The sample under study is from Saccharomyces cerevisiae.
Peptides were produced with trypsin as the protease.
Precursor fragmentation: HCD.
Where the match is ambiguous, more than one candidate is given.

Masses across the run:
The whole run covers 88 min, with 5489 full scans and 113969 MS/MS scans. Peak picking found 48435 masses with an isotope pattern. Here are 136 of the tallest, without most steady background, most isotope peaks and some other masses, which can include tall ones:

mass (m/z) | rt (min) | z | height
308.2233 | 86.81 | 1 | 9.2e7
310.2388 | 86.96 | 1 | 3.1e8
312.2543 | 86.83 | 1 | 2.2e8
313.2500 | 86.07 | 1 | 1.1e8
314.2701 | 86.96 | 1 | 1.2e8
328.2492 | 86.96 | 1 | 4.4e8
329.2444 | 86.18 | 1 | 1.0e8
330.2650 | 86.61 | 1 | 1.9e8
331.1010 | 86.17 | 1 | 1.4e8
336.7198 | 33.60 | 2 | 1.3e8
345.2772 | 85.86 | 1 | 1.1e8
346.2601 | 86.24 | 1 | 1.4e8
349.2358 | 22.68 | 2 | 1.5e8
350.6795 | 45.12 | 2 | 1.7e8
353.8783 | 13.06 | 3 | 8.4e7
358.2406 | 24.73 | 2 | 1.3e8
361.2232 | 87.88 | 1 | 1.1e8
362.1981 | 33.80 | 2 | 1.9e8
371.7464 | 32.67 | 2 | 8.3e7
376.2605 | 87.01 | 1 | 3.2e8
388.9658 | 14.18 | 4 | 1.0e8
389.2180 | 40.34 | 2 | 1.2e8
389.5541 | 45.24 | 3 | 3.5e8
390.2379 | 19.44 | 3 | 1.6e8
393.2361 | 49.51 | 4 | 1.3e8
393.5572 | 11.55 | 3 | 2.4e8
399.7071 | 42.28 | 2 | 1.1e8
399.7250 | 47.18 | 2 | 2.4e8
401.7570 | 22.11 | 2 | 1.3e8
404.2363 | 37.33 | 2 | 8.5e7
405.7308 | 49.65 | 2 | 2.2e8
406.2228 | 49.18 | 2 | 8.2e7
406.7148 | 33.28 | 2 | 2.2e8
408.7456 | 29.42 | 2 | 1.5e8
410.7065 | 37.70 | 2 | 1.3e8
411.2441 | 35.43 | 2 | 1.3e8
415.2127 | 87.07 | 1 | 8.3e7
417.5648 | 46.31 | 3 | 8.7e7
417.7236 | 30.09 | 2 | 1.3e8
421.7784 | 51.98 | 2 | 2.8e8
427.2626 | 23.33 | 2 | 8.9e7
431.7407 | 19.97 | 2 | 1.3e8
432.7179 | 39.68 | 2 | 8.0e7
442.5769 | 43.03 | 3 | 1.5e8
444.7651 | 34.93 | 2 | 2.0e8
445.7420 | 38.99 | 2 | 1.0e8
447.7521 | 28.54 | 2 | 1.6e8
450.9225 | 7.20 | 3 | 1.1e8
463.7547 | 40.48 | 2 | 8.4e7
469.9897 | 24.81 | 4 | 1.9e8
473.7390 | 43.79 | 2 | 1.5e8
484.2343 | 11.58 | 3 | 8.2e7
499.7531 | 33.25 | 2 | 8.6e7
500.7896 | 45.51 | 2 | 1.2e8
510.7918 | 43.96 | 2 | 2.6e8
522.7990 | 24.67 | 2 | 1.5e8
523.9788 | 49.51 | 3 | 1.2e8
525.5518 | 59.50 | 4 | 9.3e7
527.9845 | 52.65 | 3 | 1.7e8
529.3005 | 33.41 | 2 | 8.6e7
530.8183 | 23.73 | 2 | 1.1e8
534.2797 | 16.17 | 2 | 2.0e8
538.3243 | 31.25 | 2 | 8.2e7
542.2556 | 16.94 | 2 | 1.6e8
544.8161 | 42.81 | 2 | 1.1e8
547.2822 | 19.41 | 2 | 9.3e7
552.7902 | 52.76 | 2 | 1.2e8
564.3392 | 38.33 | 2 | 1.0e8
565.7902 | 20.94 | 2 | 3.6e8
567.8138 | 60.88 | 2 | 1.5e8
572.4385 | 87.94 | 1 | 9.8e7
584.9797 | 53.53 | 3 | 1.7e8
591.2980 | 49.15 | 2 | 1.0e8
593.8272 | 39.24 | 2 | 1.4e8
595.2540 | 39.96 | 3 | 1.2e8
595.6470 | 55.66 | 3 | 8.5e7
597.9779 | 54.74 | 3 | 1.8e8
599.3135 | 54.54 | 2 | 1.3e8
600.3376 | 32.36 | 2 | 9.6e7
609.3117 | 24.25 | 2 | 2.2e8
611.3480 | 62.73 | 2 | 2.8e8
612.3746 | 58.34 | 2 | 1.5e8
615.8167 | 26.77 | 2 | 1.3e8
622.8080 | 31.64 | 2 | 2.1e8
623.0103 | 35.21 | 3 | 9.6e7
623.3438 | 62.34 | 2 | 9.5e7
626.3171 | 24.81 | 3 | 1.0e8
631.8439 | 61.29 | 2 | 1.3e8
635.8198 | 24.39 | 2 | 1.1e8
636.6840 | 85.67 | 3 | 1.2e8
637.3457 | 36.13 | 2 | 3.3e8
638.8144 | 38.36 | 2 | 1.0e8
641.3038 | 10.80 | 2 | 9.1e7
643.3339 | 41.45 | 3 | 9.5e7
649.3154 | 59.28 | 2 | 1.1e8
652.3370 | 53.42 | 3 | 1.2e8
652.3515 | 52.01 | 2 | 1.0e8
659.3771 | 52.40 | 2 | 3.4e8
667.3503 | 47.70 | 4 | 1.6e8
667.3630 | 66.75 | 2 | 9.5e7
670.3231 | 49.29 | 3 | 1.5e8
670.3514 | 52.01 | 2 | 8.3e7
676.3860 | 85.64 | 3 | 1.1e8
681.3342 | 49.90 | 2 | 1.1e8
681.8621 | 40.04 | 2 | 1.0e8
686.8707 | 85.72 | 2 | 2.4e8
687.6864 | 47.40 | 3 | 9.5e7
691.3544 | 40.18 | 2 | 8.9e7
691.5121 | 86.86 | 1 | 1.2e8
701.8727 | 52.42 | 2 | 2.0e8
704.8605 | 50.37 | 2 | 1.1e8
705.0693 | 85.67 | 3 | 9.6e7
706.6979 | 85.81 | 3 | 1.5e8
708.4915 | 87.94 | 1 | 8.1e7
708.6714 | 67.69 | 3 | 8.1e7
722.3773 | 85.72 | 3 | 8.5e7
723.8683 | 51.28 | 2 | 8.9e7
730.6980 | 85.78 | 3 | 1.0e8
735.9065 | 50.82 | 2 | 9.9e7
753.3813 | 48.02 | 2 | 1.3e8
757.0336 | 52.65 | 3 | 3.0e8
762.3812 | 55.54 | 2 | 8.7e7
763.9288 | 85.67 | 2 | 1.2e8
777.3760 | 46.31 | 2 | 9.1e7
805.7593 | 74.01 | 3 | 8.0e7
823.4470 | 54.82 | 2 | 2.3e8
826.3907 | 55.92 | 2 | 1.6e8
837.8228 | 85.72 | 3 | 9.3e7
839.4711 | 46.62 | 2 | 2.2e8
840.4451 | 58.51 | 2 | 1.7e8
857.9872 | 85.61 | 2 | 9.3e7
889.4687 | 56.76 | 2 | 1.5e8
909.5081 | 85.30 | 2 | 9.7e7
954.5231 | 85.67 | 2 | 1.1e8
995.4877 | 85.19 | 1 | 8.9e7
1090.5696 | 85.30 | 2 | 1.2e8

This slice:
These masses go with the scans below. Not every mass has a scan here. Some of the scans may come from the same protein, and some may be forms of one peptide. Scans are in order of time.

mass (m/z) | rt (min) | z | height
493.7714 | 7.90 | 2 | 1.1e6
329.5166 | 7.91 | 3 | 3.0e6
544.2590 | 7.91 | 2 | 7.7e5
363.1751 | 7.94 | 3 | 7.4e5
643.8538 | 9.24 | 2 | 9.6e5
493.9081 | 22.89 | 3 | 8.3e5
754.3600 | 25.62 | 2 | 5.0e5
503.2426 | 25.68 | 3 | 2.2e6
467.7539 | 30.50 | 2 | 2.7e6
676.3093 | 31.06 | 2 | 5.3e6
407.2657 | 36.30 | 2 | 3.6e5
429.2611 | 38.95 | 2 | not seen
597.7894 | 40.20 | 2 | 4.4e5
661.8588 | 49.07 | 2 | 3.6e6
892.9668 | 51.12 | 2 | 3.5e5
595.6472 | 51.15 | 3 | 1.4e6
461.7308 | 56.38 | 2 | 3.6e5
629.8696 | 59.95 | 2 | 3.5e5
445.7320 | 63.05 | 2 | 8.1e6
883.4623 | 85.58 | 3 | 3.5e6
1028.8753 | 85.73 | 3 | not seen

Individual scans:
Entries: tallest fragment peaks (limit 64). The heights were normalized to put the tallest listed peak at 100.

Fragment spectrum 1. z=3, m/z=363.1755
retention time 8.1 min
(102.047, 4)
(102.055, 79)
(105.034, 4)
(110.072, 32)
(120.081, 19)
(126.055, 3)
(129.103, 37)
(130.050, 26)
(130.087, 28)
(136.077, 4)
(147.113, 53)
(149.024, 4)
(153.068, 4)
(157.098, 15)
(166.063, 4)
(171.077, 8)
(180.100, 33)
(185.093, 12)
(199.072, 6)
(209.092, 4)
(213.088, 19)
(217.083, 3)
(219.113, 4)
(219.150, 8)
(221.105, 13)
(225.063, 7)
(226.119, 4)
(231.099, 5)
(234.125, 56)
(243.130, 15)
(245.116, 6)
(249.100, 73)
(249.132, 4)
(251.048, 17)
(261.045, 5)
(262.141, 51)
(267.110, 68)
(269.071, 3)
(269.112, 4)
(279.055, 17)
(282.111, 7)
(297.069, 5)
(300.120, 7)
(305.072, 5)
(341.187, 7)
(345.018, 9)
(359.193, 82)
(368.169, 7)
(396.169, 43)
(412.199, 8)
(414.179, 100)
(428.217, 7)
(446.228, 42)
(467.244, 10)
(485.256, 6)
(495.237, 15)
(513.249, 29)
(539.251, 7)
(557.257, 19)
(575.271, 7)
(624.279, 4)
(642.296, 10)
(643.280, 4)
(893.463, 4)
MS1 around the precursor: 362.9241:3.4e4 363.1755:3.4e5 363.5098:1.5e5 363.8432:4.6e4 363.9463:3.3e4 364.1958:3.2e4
Interpreted peaks:
147.113: y1 +K
262.141: y2 +D
359.193: y3 +P
180.100: y3++
446.228: y4 +S
575.271: y5 +E
267.110: b2 +EH
414.179: b3 +F
513.249: b4 +V
642.296: b5 +E
129.103: y1-H2O
130.087: y1-NH3
245.116: y2-NH3
341.187: y3-H2O
428.217: y4-H2O
557.257: y5-H2O
249.100: b2-H2O
396.169: b3-H2O
495.237: b4-H2O
624.279: b5-H2O
102.055: a1
485.256: a4
157.098: internal SP-CO
185.093: internal SP
199.072: internal ES-H2O
213.088: internal PD
217.083: internal ES
282.111: internal SPD-H2O
300.120: internal SPD
110.072: imm. H
120.081: imm. F
Match: EHFVESPDK
Assignment confidence: 0.99
Protein: Probable 2-methylcitrate dehydratase (PDH1, Q12428)

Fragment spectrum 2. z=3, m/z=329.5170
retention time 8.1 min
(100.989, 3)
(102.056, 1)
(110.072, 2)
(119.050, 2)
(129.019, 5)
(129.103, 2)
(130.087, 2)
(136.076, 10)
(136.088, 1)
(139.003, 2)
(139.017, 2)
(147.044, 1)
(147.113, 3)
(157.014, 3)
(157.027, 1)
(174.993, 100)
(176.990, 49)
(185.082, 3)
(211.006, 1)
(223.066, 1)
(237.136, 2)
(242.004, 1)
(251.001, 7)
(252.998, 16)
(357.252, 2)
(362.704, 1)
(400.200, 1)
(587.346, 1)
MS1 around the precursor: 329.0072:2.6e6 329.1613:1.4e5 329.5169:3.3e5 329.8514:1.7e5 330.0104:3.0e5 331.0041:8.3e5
Interpreted peaks:
147.113: y1 +K
357.252: y3 +PL
587.346: y5 +ET
362.704: y6++ +H
400.200: b3 +YVH
129.103: y1-H2O
130.087: y1-NH3
102.056: imm. E
110.072: imm. H
136.076: imm. Y
Match: YVHETPLK
Assignment confidence: 0.90
Protein: Probable 2-methylcitrate dehydratase (PDH1, Q12428)

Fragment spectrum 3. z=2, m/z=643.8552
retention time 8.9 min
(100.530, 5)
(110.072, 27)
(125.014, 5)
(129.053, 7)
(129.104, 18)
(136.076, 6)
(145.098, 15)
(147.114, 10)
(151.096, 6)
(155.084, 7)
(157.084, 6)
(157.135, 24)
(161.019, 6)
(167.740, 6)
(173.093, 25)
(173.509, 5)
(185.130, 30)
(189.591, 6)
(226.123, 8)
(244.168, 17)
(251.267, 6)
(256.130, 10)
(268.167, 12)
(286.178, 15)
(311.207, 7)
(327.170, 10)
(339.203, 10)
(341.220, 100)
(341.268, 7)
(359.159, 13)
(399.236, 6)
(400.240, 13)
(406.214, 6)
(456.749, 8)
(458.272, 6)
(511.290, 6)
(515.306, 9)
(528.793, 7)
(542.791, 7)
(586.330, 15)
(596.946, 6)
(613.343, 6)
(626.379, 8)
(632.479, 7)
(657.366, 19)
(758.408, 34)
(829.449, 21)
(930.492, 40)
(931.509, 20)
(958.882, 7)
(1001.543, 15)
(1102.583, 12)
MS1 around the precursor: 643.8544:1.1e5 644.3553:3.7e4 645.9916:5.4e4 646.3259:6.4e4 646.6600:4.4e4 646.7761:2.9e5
Interpreted peaks:
147.114: y1 +K
244.168: y2 +P
341.220: y3 +P
586.330: y6 +SSA
657.366: y7 +A
758.408: y8 +T
829.449: y9 +A
930.492: y10 +T
1001.543: y11 +A
1102.583: y12 +T
185.130: b2 +LA
286.178: b3 +T
458.272: b5 +AT
129.104: y1-H2O
406.214: y9-H2O++
456.749: y10-H2O++
542.791: y12-H2O++
268.167: b3-H2O
339.203: b4-H2O
511.290: b6-H2O
157.135: a2
145.098: internal AT-CO
155.084: internal AT-H2O
173.093: internal AT
256.130: internal SAP
Match: LATATATASSAPPK
Assignment confidence: 0.99
Protein: Large ribosomal subunit protein mL46 (MRPL17, P36528)

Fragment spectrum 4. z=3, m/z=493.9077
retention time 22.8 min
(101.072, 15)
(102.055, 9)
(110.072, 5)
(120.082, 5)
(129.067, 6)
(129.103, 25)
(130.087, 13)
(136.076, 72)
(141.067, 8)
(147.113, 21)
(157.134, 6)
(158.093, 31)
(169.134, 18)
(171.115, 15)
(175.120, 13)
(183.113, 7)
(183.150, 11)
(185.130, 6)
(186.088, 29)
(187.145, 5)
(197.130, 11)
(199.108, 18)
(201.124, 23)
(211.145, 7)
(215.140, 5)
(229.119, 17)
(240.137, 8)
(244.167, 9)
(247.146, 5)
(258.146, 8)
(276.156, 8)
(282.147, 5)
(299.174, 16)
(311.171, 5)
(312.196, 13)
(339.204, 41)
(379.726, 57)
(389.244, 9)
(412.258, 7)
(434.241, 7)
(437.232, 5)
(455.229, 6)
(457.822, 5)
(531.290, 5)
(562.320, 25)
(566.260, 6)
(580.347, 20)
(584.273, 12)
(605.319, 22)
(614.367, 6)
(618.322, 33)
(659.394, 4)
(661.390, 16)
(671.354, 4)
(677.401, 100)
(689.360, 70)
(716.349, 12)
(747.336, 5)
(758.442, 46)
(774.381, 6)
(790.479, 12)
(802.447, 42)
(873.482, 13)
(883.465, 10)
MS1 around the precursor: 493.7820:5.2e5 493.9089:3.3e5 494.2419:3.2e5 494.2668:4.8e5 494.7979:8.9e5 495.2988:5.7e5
Interpreted peaks:
147.113: y1 +K
276.156: y2 +E
389.244: y3 +L
605.319: y5 +SE
455.229: b3 +KYY
584.273: b4 +E
747.336: b5 +Y
129.103: y1-H2O
130.087: y1-NH3
258.146: y2-H2O
716.349: y6-NH3
566.260: b4-H2O
101.072: imm. Q
102.055: imm. E
136.076: imm. Y
Match: KYYEYQSELEK
Assignment confidence: 0.99
Protein: Large ribosomal subunit protein mL46 (MRPL17, P36528)
Likely interfering peptide: NALASQLDR (2+, m/z 494.27): y1 175.120, b2 186.088, b3 299.174, y4 531.290, y5 618.322, y6 689.360, y7 802.447, y8 873.482

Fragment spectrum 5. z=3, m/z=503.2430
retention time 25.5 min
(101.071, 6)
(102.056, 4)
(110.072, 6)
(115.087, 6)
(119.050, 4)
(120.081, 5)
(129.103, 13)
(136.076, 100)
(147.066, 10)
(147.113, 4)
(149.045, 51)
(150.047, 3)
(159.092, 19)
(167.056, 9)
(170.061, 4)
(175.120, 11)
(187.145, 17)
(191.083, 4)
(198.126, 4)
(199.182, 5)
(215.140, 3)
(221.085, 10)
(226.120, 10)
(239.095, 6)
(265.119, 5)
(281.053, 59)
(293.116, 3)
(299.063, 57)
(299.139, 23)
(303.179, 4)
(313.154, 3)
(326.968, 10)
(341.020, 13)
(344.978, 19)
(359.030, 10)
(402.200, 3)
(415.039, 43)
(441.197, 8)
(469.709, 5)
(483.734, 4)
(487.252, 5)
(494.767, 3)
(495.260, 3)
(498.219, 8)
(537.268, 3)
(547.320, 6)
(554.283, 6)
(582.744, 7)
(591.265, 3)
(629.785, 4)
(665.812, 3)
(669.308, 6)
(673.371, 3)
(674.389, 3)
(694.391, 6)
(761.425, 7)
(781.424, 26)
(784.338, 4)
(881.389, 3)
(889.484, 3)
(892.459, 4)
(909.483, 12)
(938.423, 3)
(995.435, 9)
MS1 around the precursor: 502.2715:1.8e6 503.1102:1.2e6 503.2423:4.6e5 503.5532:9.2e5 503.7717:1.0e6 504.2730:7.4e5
Interpreted peaks:
175.120: y1 +R
674.389: y5
761.425: y6 +S
889.484: y7 +Q
299.139: a2
101.071: imm. Q
102.056: imm. E
136.076: imm. Y
Match: YYEYQSELEKR
Assignment confidence: 0.90
Protein: Large ribosomal subunit protein mL46 (MRPL17, P36528)
Likely interfering peptide: YYWGGPDDNHQR (3+, m/z 503.22): y2 303.179, y4 554.283, y5 669.308, y6 784.338, y7 881.389, y9 995.435

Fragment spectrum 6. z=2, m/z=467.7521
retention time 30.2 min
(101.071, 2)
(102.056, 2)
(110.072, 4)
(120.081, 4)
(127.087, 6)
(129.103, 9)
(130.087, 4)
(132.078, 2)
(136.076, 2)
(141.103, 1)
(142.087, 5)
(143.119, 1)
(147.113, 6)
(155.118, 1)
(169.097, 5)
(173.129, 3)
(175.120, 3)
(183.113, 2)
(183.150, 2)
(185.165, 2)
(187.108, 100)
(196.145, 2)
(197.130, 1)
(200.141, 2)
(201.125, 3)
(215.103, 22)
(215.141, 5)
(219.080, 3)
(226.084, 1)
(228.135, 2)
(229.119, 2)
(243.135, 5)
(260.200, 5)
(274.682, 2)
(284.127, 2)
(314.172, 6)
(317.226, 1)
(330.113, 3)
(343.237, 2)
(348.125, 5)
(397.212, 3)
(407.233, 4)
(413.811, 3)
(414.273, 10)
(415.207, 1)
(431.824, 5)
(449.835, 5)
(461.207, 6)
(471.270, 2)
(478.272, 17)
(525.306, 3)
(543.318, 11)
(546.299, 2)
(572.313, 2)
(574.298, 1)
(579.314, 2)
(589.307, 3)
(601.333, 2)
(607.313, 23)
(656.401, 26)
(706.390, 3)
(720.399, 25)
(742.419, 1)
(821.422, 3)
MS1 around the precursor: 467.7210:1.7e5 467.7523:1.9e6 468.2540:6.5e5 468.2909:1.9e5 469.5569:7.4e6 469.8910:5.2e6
Interpreted peaks:
147.113: y1 +K
260.200: y2 +I
407.233: y3 +M[Oxidation]
478.272: y4 +A
607.313: y5 +E
720.399: y6 +L
215.103: b2 +DV
129.103: y1-H2O
130.087: y1-NH3
343.237: y3-CH4SO
414.273: y4-CH4SO
543.318: y5-CH4SO
589.307: y5-H2O
656.401: y6-CH4SO
187.108: a2
215.141: internal LE-CO
219.080: internal AM[Oxidation]
243.135: internal LE
314.172: internal LEA
330.113: internal EAM[Oxidation]-H2O
348.125: internal EAM[Oxidation]
461.207: internal LEAM[Oxidation]
102.056: imm. E
Match: DVLEAM[Oxidation]IK
Assignment confidence: 0.99
Protein: Probable 2-methylcitrate dehydratase (PDH1, Q12428)

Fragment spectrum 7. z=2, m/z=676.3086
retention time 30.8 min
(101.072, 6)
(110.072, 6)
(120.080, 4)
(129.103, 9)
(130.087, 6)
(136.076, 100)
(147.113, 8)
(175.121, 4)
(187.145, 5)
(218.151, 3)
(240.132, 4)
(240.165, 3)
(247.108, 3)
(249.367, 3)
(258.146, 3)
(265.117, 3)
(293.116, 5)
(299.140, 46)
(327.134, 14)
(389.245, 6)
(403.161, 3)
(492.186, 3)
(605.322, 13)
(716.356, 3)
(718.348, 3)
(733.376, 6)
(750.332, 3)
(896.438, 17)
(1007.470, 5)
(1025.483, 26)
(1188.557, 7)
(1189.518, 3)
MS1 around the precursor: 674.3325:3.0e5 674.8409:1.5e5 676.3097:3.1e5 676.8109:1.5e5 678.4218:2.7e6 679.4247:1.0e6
Relative to scan 4, the neutral mass is about 128.10 Da lighter. Shared peaks include scan 4's y1, y3 and y5. Shifted by that mass: scan 4's b3 to 327.134 (b2 here).
Interpreted peaks:
147.113: y1 +K
389.245: y3 +LE
605.322: y5 +SE
733.376: y6 +Q
896.438: y7 +Y
1025.483: y8 +E
1188.557: y9 +Y
327.134: b2 +YY
129.103: y1-H2O
130.087: y1-NH3
258.146: y2-H2O
716.356: y6-NH3
1007.470: y8-H2O
299.140: a2
265.117: internal YE-CO
293.116: internal YE
101.072: imm. Q
136.076: imm. Y
Match: YYEYQSELEK
Assignment confidence: 0.99
Protein: Large ribosomal subunit protein mL46 (MRPL17, P36528)

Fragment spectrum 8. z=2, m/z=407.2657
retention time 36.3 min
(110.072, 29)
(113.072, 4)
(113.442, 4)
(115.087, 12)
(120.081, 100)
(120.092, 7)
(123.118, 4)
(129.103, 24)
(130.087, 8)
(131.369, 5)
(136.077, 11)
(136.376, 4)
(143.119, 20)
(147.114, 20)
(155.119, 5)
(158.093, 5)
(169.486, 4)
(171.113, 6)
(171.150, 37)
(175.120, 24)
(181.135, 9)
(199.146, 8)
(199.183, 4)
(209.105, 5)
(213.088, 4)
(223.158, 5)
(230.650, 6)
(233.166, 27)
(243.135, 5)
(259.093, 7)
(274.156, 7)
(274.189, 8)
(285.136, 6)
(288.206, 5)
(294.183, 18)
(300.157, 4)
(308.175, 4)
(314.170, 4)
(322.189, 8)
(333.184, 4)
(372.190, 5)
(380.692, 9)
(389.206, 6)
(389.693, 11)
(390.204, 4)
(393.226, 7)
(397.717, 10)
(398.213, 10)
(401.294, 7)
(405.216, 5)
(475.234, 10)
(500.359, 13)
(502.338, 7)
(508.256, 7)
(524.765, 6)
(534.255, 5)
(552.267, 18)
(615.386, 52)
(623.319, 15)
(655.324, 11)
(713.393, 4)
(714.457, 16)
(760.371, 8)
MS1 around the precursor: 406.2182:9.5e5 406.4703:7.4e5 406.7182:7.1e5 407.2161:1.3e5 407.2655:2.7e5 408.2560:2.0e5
Interpreted peaks:
175.120: y1 +R
288.206: y2 +L
401.294: y3 +I
500.359: y4 +V
615.386: y5 +D
714.457: y6 +V
199.146: b2 +VV
314.170: b3 +D
158.093: y1-NH3
181.135: b2-H2O
171.150: a2
Match: VVDVILR
Assignment confidence: 0.99
Protein: Protein PET111, mitochondrial (PET111, P08468)

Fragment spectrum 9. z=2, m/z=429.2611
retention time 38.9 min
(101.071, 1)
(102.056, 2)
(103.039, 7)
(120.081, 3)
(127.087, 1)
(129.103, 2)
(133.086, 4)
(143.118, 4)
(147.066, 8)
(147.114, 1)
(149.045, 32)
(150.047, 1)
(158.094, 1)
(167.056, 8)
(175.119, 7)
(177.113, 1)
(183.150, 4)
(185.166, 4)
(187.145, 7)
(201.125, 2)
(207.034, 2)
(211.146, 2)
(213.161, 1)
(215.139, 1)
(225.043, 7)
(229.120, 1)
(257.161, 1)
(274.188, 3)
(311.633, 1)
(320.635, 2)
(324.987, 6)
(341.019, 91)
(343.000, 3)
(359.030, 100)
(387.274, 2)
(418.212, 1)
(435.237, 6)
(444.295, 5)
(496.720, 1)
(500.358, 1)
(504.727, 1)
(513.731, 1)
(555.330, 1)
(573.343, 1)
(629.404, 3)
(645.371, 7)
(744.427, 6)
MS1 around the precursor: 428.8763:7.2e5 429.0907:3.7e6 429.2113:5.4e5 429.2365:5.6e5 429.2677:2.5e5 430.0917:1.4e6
Interpreted peaks:
175.119: y1 +R
387.274: y3 +VL
500.358: y4 +L
629.404: y5 +E
744.427: y6 +D
229.120: b2 +ID
158.094: y1-NH3
201.125: a2
102.056: imm. E
Match: IDELVLR
Assignment confidence: 0.85
Also possible: anything else [0.15]
Protein: Protein PET111, mitochondrial (PET111, P08468)

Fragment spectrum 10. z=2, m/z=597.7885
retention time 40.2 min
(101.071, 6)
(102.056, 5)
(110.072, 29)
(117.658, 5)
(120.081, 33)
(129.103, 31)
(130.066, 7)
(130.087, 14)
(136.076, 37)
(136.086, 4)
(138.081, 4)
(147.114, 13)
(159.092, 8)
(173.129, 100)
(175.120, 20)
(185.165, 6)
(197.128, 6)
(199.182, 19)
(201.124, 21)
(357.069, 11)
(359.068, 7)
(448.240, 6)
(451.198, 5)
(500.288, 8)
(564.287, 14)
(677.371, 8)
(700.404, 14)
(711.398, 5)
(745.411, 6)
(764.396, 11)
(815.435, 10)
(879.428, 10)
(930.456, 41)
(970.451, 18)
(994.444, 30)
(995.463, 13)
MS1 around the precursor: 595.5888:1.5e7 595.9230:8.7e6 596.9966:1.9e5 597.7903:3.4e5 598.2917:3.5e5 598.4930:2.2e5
Interpreted peaks:
175.120: y1 +R
451.198: y3 +M[Oxidation]E
564.287: y4 +L
677.371: y5 +I
764.396: y6 +S
879.428: y7 +D
994.444: y8 +D
201.124: b2 +SI
500.288: y4-CH4SO
700.404: y6-CH4SO
815.435: y7-CH4SO
930.456: y8-CH4SO
173.129: a2
102.056: imm. E
Match: SIDDSILM[Oxidation]ER
Assignment confidence: 0.99
Protein: Protein PET111, mitochondrial (PET111, P08468)

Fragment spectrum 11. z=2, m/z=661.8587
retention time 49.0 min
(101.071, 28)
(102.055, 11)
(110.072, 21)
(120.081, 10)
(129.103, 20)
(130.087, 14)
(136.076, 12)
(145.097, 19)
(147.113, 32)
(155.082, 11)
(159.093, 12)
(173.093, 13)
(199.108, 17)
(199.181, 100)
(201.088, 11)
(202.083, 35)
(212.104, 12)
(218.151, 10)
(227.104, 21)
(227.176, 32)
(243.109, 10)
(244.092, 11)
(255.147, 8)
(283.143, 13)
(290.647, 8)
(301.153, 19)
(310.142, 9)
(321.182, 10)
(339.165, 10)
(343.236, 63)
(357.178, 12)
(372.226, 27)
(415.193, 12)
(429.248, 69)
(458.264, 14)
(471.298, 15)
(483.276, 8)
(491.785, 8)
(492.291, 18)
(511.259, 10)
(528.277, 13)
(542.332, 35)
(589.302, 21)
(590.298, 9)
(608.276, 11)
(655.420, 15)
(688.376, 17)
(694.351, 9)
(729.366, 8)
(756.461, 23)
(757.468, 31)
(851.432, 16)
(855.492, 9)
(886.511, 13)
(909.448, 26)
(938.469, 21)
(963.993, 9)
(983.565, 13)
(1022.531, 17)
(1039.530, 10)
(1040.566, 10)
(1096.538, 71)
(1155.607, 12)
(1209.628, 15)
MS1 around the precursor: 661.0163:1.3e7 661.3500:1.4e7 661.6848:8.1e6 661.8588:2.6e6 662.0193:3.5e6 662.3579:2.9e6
Interpreted peaks:
147.113: y1 +K
343.236: y3 +PV
458.264: y4 +D
589.302: y5 +M
688.376: y6 +V
851.432: y7 +Y
938.469: y8 +S
1039.530: y9 +T
1096.538: y10 +G
1209.628: y11 +L
227.176: b2 +IL
129.103: y1-H2O
130.087: y1-NH3
511.259: y9-H2O++
199.181: a2
136.076: imm. Y
Match: ILGTSYVMDPVK
Assignment confidence: 0.99
Protein: Probable 2-methylcitrate dehydratase (PDH1, Q12428)

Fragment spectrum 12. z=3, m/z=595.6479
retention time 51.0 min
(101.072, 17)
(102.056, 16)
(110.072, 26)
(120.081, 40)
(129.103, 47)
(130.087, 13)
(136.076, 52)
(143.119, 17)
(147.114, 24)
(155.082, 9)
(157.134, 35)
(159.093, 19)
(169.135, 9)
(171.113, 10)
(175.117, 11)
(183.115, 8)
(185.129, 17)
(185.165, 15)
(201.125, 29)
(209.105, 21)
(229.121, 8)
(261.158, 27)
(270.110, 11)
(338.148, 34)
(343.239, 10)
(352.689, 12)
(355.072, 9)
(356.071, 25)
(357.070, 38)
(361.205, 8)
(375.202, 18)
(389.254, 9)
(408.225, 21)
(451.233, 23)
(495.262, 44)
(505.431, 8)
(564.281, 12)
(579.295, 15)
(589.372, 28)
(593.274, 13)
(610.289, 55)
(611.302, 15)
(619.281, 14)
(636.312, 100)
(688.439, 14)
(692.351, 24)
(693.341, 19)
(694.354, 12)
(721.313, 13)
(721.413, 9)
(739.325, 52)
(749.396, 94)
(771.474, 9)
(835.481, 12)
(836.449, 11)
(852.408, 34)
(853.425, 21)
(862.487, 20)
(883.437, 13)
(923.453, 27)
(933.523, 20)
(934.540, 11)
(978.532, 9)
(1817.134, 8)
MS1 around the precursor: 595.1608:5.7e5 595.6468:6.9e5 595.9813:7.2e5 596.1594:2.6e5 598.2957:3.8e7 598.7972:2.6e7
Interpreted peaks:
147.114: y1 +K
261.158: y2 +N
408.225: y3 +F
495.262: y4 +S
610.289: y5 +N[Deamidated]
739.325: y6 +E
852.408: y7 +L
923.453: y8 +A
209.105: b2 +AH
338.148: b3 +E
451.233: b4 +I
579.295: b5 +Q
636.312: b6 +G
749.396: b7 +I
375.202: b7++
862.487: b8 +I
933.523: b9 +A
129.103: y1-H2O
130.087: y1-NH3
721.313: y6-H2O
619.281: b6-NH3
143.119: internal GI-CO
157.134: internal IA-CO
171.113: internal GI
185.129: internal IA
101.072: imm. Q
102.056: imm. E
110.072: imm. H
120.081: imm. F
Match: AHEIQGIIALEN[Deamidated]SFNK
Assignment confidence: 0.99
Protein: Probable 2-methylcitrate dehydratase (PDH1, Q12428)

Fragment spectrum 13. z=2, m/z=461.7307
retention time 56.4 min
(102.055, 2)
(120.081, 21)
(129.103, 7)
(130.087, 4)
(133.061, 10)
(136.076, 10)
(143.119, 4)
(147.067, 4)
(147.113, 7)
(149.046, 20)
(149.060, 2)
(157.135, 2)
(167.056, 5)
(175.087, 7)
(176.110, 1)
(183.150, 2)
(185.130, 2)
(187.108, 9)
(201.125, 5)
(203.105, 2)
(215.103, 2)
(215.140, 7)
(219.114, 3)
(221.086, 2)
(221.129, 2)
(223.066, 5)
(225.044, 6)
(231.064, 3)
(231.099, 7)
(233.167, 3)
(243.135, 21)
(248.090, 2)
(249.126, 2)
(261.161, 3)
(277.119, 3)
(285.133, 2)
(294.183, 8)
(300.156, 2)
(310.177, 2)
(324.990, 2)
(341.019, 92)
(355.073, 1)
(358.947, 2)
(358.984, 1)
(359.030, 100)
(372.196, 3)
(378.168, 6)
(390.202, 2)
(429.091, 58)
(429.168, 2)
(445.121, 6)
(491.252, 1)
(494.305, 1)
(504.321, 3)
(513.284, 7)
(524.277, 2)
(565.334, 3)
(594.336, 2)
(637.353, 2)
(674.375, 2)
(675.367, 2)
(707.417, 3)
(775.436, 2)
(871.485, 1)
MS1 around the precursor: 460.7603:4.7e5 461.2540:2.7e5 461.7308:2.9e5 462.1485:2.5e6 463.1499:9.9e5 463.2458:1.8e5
Interpreted peaks:
133.061: y1 +N
248.090: y2 +D
231.099: b2 +TE
378.168: b3 +F
491.252: b4 +L
675.367: b6 +LA
231.064: y2-NH3
203.105: a2
102.055: imm. E
120.081: imm. F
Match: TEFLLADN
Assignment confidence: 0.90
Protein: Large ribosomal subunit protein mL46 (MRPL17, P36528)

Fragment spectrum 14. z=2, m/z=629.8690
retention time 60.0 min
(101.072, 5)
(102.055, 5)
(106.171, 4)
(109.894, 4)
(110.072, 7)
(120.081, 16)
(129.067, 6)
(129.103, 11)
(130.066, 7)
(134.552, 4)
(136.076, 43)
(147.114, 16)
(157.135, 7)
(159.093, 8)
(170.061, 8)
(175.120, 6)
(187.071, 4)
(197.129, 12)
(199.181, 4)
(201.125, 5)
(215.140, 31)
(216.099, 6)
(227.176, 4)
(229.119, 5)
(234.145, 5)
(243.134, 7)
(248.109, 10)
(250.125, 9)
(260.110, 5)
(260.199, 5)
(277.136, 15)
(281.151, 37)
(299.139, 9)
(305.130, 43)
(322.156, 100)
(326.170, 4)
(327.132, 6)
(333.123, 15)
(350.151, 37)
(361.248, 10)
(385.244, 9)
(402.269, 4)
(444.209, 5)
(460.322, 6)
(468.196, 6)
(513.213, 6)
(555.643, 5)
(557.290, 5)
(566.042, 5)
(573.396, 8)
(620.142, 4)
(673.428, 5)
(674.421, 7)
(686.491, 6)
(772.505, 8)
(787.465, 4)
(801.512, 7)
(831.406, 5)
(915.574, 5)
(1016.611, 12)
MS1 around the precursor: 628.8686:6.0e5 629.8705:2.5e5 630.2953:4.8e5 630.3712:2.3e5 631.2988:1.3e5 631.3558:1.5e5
Interpreted peaks:
147.114: y1 +K
260.199: y2 +L
361.248: y3 +T
460.322: y4 +V
573.396: y5 +L
686.491: y6 +L
801.512: y7 +D
915.574: y8 +N
1016.611: y9 +T
243.134: b2 +EI
129.103: y1-H2O
326.170: b3-H2O
102.055: a1
215.140: a2
Match: EITNDLLVTLK
Assignment confidence: 0.99
Protein: Protein PET111, mitochondrial (PET111, P08468)

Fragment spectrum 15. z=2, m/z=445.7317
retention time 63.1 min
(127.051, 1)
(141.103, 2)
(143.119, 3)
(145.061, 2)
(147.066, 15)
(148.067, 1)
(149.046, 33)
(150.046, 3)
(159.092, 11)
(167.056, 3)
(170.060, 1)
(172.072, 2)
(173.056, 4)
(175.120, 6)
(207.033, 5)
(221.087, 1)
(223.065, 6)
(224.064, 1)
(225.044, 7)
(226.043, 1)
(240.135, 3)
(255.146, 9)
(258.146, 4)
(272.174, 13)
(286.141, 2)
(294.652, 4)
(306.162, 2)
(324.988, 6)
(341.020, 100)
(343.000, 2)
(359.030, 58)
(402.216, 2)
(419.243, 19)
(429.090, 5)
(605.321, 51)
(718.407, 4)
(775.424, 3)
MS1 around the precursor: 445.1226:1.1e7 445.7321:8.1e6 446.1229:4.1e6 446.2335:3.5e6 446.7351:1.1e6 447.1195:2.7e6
Interpreted peaks:
175.120: y1 +R
272.174: y2 +P
419.243: y3 +F
605.321: y4 +W
718.407: y5 +I
775.424: y6 +G
173.056: b2 +N[Deamidated]G
286.141: b3 +I
255.146: y2-NH3
402.216: y3-NH3
294.652: y4-NH3++
145.061: a2
258.146: a3
159.092: imm. W
Match: N[Deamidated]GIWFPR
Assignment confidence: 0.99
Protein: Large ribosomal subunit protein mL46 (MRPL17, P36528)

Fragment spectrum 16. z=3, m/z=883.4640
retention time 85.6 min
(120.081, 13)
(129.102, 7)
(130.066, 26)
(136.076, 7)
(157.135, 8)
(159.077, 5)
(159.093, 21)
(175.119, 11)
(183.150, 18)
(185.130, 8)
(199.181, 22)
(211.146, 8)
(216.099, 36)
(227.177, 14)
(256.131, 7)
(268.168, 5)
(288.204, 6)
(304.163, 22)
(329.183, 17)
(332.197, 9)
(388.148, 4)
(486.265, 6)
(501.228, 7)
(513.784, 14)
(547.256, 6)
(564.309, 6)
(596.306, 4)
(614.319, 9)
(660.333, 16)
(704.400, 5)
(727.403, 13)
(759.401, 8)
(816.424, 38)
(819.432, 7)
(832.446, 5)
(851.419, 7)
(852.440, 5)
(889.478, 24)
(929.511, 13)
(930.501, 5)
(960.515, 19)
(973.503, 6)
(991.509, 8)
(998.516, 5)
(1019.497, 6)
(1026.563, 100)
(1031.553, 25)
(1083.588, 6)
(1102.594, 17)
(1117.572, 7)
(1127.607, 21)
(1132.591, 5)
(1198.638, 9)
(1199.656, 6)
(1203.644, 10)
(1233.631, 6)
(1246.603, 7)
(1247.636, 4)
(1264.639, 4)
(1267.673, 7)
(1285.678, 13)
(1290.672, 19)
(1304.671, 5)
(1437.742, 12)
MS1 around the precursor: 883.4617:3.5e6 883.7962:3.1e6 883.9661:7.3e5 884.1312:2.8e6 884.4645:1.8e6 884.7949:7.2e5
Interpreted peaks:
175.119: y1 +R
304.163: y2 +E
547.256: y4 +QD
660.333: y5 +L
759.401: y6 +V
816.424: y7 +G
929.511: y8 +I
1026.563: y9 +P
513.784: y9++
1127.607: y10 +T
564.309: y10++
1198.638: y11 +A
1285.678: y12 +S
227.177: b2 +LL
486.265: b5 +SGD
614.319: b6 +Q
727.403: b7 +I
991.509: b9 +YT
1264.639: b11 +WS
1267.673: y12-H2O
596.306: b6-H2O
973.503: b9-H2O
1246.603: b11-H2O
199.181: a2
159.077: internal SA
183.150: internal PI-CO
211.146: internal PI
268.168: internal PIG
388.148: internal SGDQ
136.076: imm. Y
159.093: imm. W
Match: LLSGDQIYTWSVSATPIGVLQDER
Assignment confidence: 0.99
Protein: Large ribosomal subunit protein mL46 (MRPL17, P36528)

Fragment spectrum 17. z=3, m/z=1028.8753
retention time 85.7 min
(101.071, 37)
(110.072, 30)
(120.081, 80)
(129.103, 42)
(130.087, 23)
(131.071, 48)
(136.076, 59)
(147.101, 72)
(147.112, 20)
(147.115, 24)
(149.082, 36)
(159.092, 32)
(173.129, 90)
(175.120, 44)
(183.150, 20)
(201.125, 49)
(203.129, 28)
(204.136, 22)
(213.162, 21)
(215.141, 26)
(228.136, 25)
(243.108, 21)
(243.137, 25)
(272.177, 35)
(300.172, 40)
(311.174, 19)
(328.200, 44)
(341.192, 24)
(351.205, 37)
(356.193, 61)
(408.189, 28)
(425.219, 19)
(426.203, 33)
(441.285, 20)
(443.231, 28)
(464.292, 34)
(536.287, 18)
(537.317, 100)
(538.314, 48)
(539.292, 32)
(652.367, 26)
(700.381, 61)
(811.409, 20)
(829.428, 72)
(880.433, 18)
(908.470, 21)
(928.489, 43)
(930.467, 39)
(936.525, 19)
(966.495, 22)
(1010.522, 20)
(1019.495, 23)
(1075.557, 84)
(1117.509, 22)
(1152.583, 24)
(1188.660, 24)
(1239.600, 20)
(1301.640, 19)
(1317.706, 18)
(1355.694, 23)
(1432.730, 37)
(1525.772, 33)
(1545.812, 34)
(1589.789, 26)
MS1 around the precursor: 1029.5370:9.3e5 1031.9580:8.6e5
Interpreted peaks:
147.112: y1 +K
341.192: y3 +GH
537.317: y5 +PV
700.381: y6 +Y
829.428: y7 +E
928.489: y8 +V
1075.557: y9 +F
1188.660: y10 +I
1317.706: y11 +E
1432.730: y12 +D
1545.812: y13 +L
201.125: b2 +SI
443.231: b5 +GNA
129.103: y1-H2O
130.087: y1-NH3
811.409: y7-H2O
425.219: b5-H2O
426.203: b5-NH3
539.292: b6-NH3
652.367: b7-NH3
173.129: a2
215.141: internal IE-CO
228.136: internal LN
243.108: internal GNA
243.137: internal IE
356.193: internal IGNA
101.071: imm. Q
110.072: imm. H
120.081: imm. F
136.076: imm. Y
Match: SIGNALLIELNDGTQLDEIFVEYPVGHK
Assignment confidence: 0.90
Protein: Probable 2-methylcitrate dehydratase (PDH1, Q12428)

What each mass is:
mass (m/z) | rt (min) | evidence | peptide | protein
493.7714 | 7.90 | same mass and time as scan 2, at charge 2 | YVHETPLK | PDH1
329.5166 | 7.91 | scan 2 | YVHETPLK | PDH1
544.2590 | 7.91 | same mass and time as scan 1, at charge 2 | EHFVESPDK | PDH1
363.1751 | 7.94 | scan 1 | EHFVESPDK | PDH1
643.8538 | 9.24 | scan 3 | LATATATASSAPPK | MRPL17
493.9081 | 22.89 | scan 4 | KYYEYQSELEK | MRPL17
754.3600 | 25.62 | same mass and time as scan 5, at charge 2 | YYEYQSELEKR | MRPL17
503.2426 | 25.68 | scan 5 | YYEYQSELEKR | MRPL17
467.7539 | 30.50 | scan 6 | DVLEAM[Oxidation]IK | PDH1
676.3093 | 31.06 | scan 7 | YYEYQSELEK | MRPL17
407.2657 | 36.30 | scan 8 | VVDVILR | PET111
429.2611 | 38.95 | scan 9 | IDELVLR | PET111
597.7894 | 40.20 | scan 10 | SIDDSILM[Oxidation]ER | PET111
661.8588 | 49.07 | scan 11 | ILGTSYVMDPVK | PDH1
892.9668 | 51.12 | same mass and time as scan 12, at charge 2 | AHEIQGIIALEN[Deamidated]SFNK | PDH1
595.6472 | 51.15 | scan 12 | AHEIQGIIALEN[Deamidated]SFNK | PDH1
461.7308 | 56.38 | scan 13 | TEFLLADN | MRPL17
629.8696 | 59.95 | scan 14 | EITNDLLVTLK | PET111
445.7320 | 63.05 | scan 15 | N[Deamidated]GIWFPR | MRPL17
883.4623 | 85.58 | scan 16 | LLSGDQIYTWSVSATPIGVLQDER | MRPL17
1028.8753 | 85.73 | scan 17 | SIGNALLIELNDGTQLDEIFVEYPVGHK | PDH1

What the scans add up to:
- Scans 1, 2, 6, 11, 12 and 17: 6 peptides of Probable 2-methylcitrate dehydratase (PDH1, Q12428). These scans cover residues 47-54, 101-112, 171-194, 433-460 and 480-488 of its 516 residues.
- Scans 3, 4, 5, 7, 13, 15 and 16: 7 peptides of Large ribosomal subunit protein mL46 (MRPL17, P36528). These scans cover residues 11-24, 47-58, 91-97, 201-224 and 274-281 of its 281 residues.
- Scans 8, 9, 10 and 14: 4 peptides of Protein PET111, mitochondrial (PET111, P08468). These scans cover residues 347-356, 466-476, 573-579 and 744-750 of its 800 residues.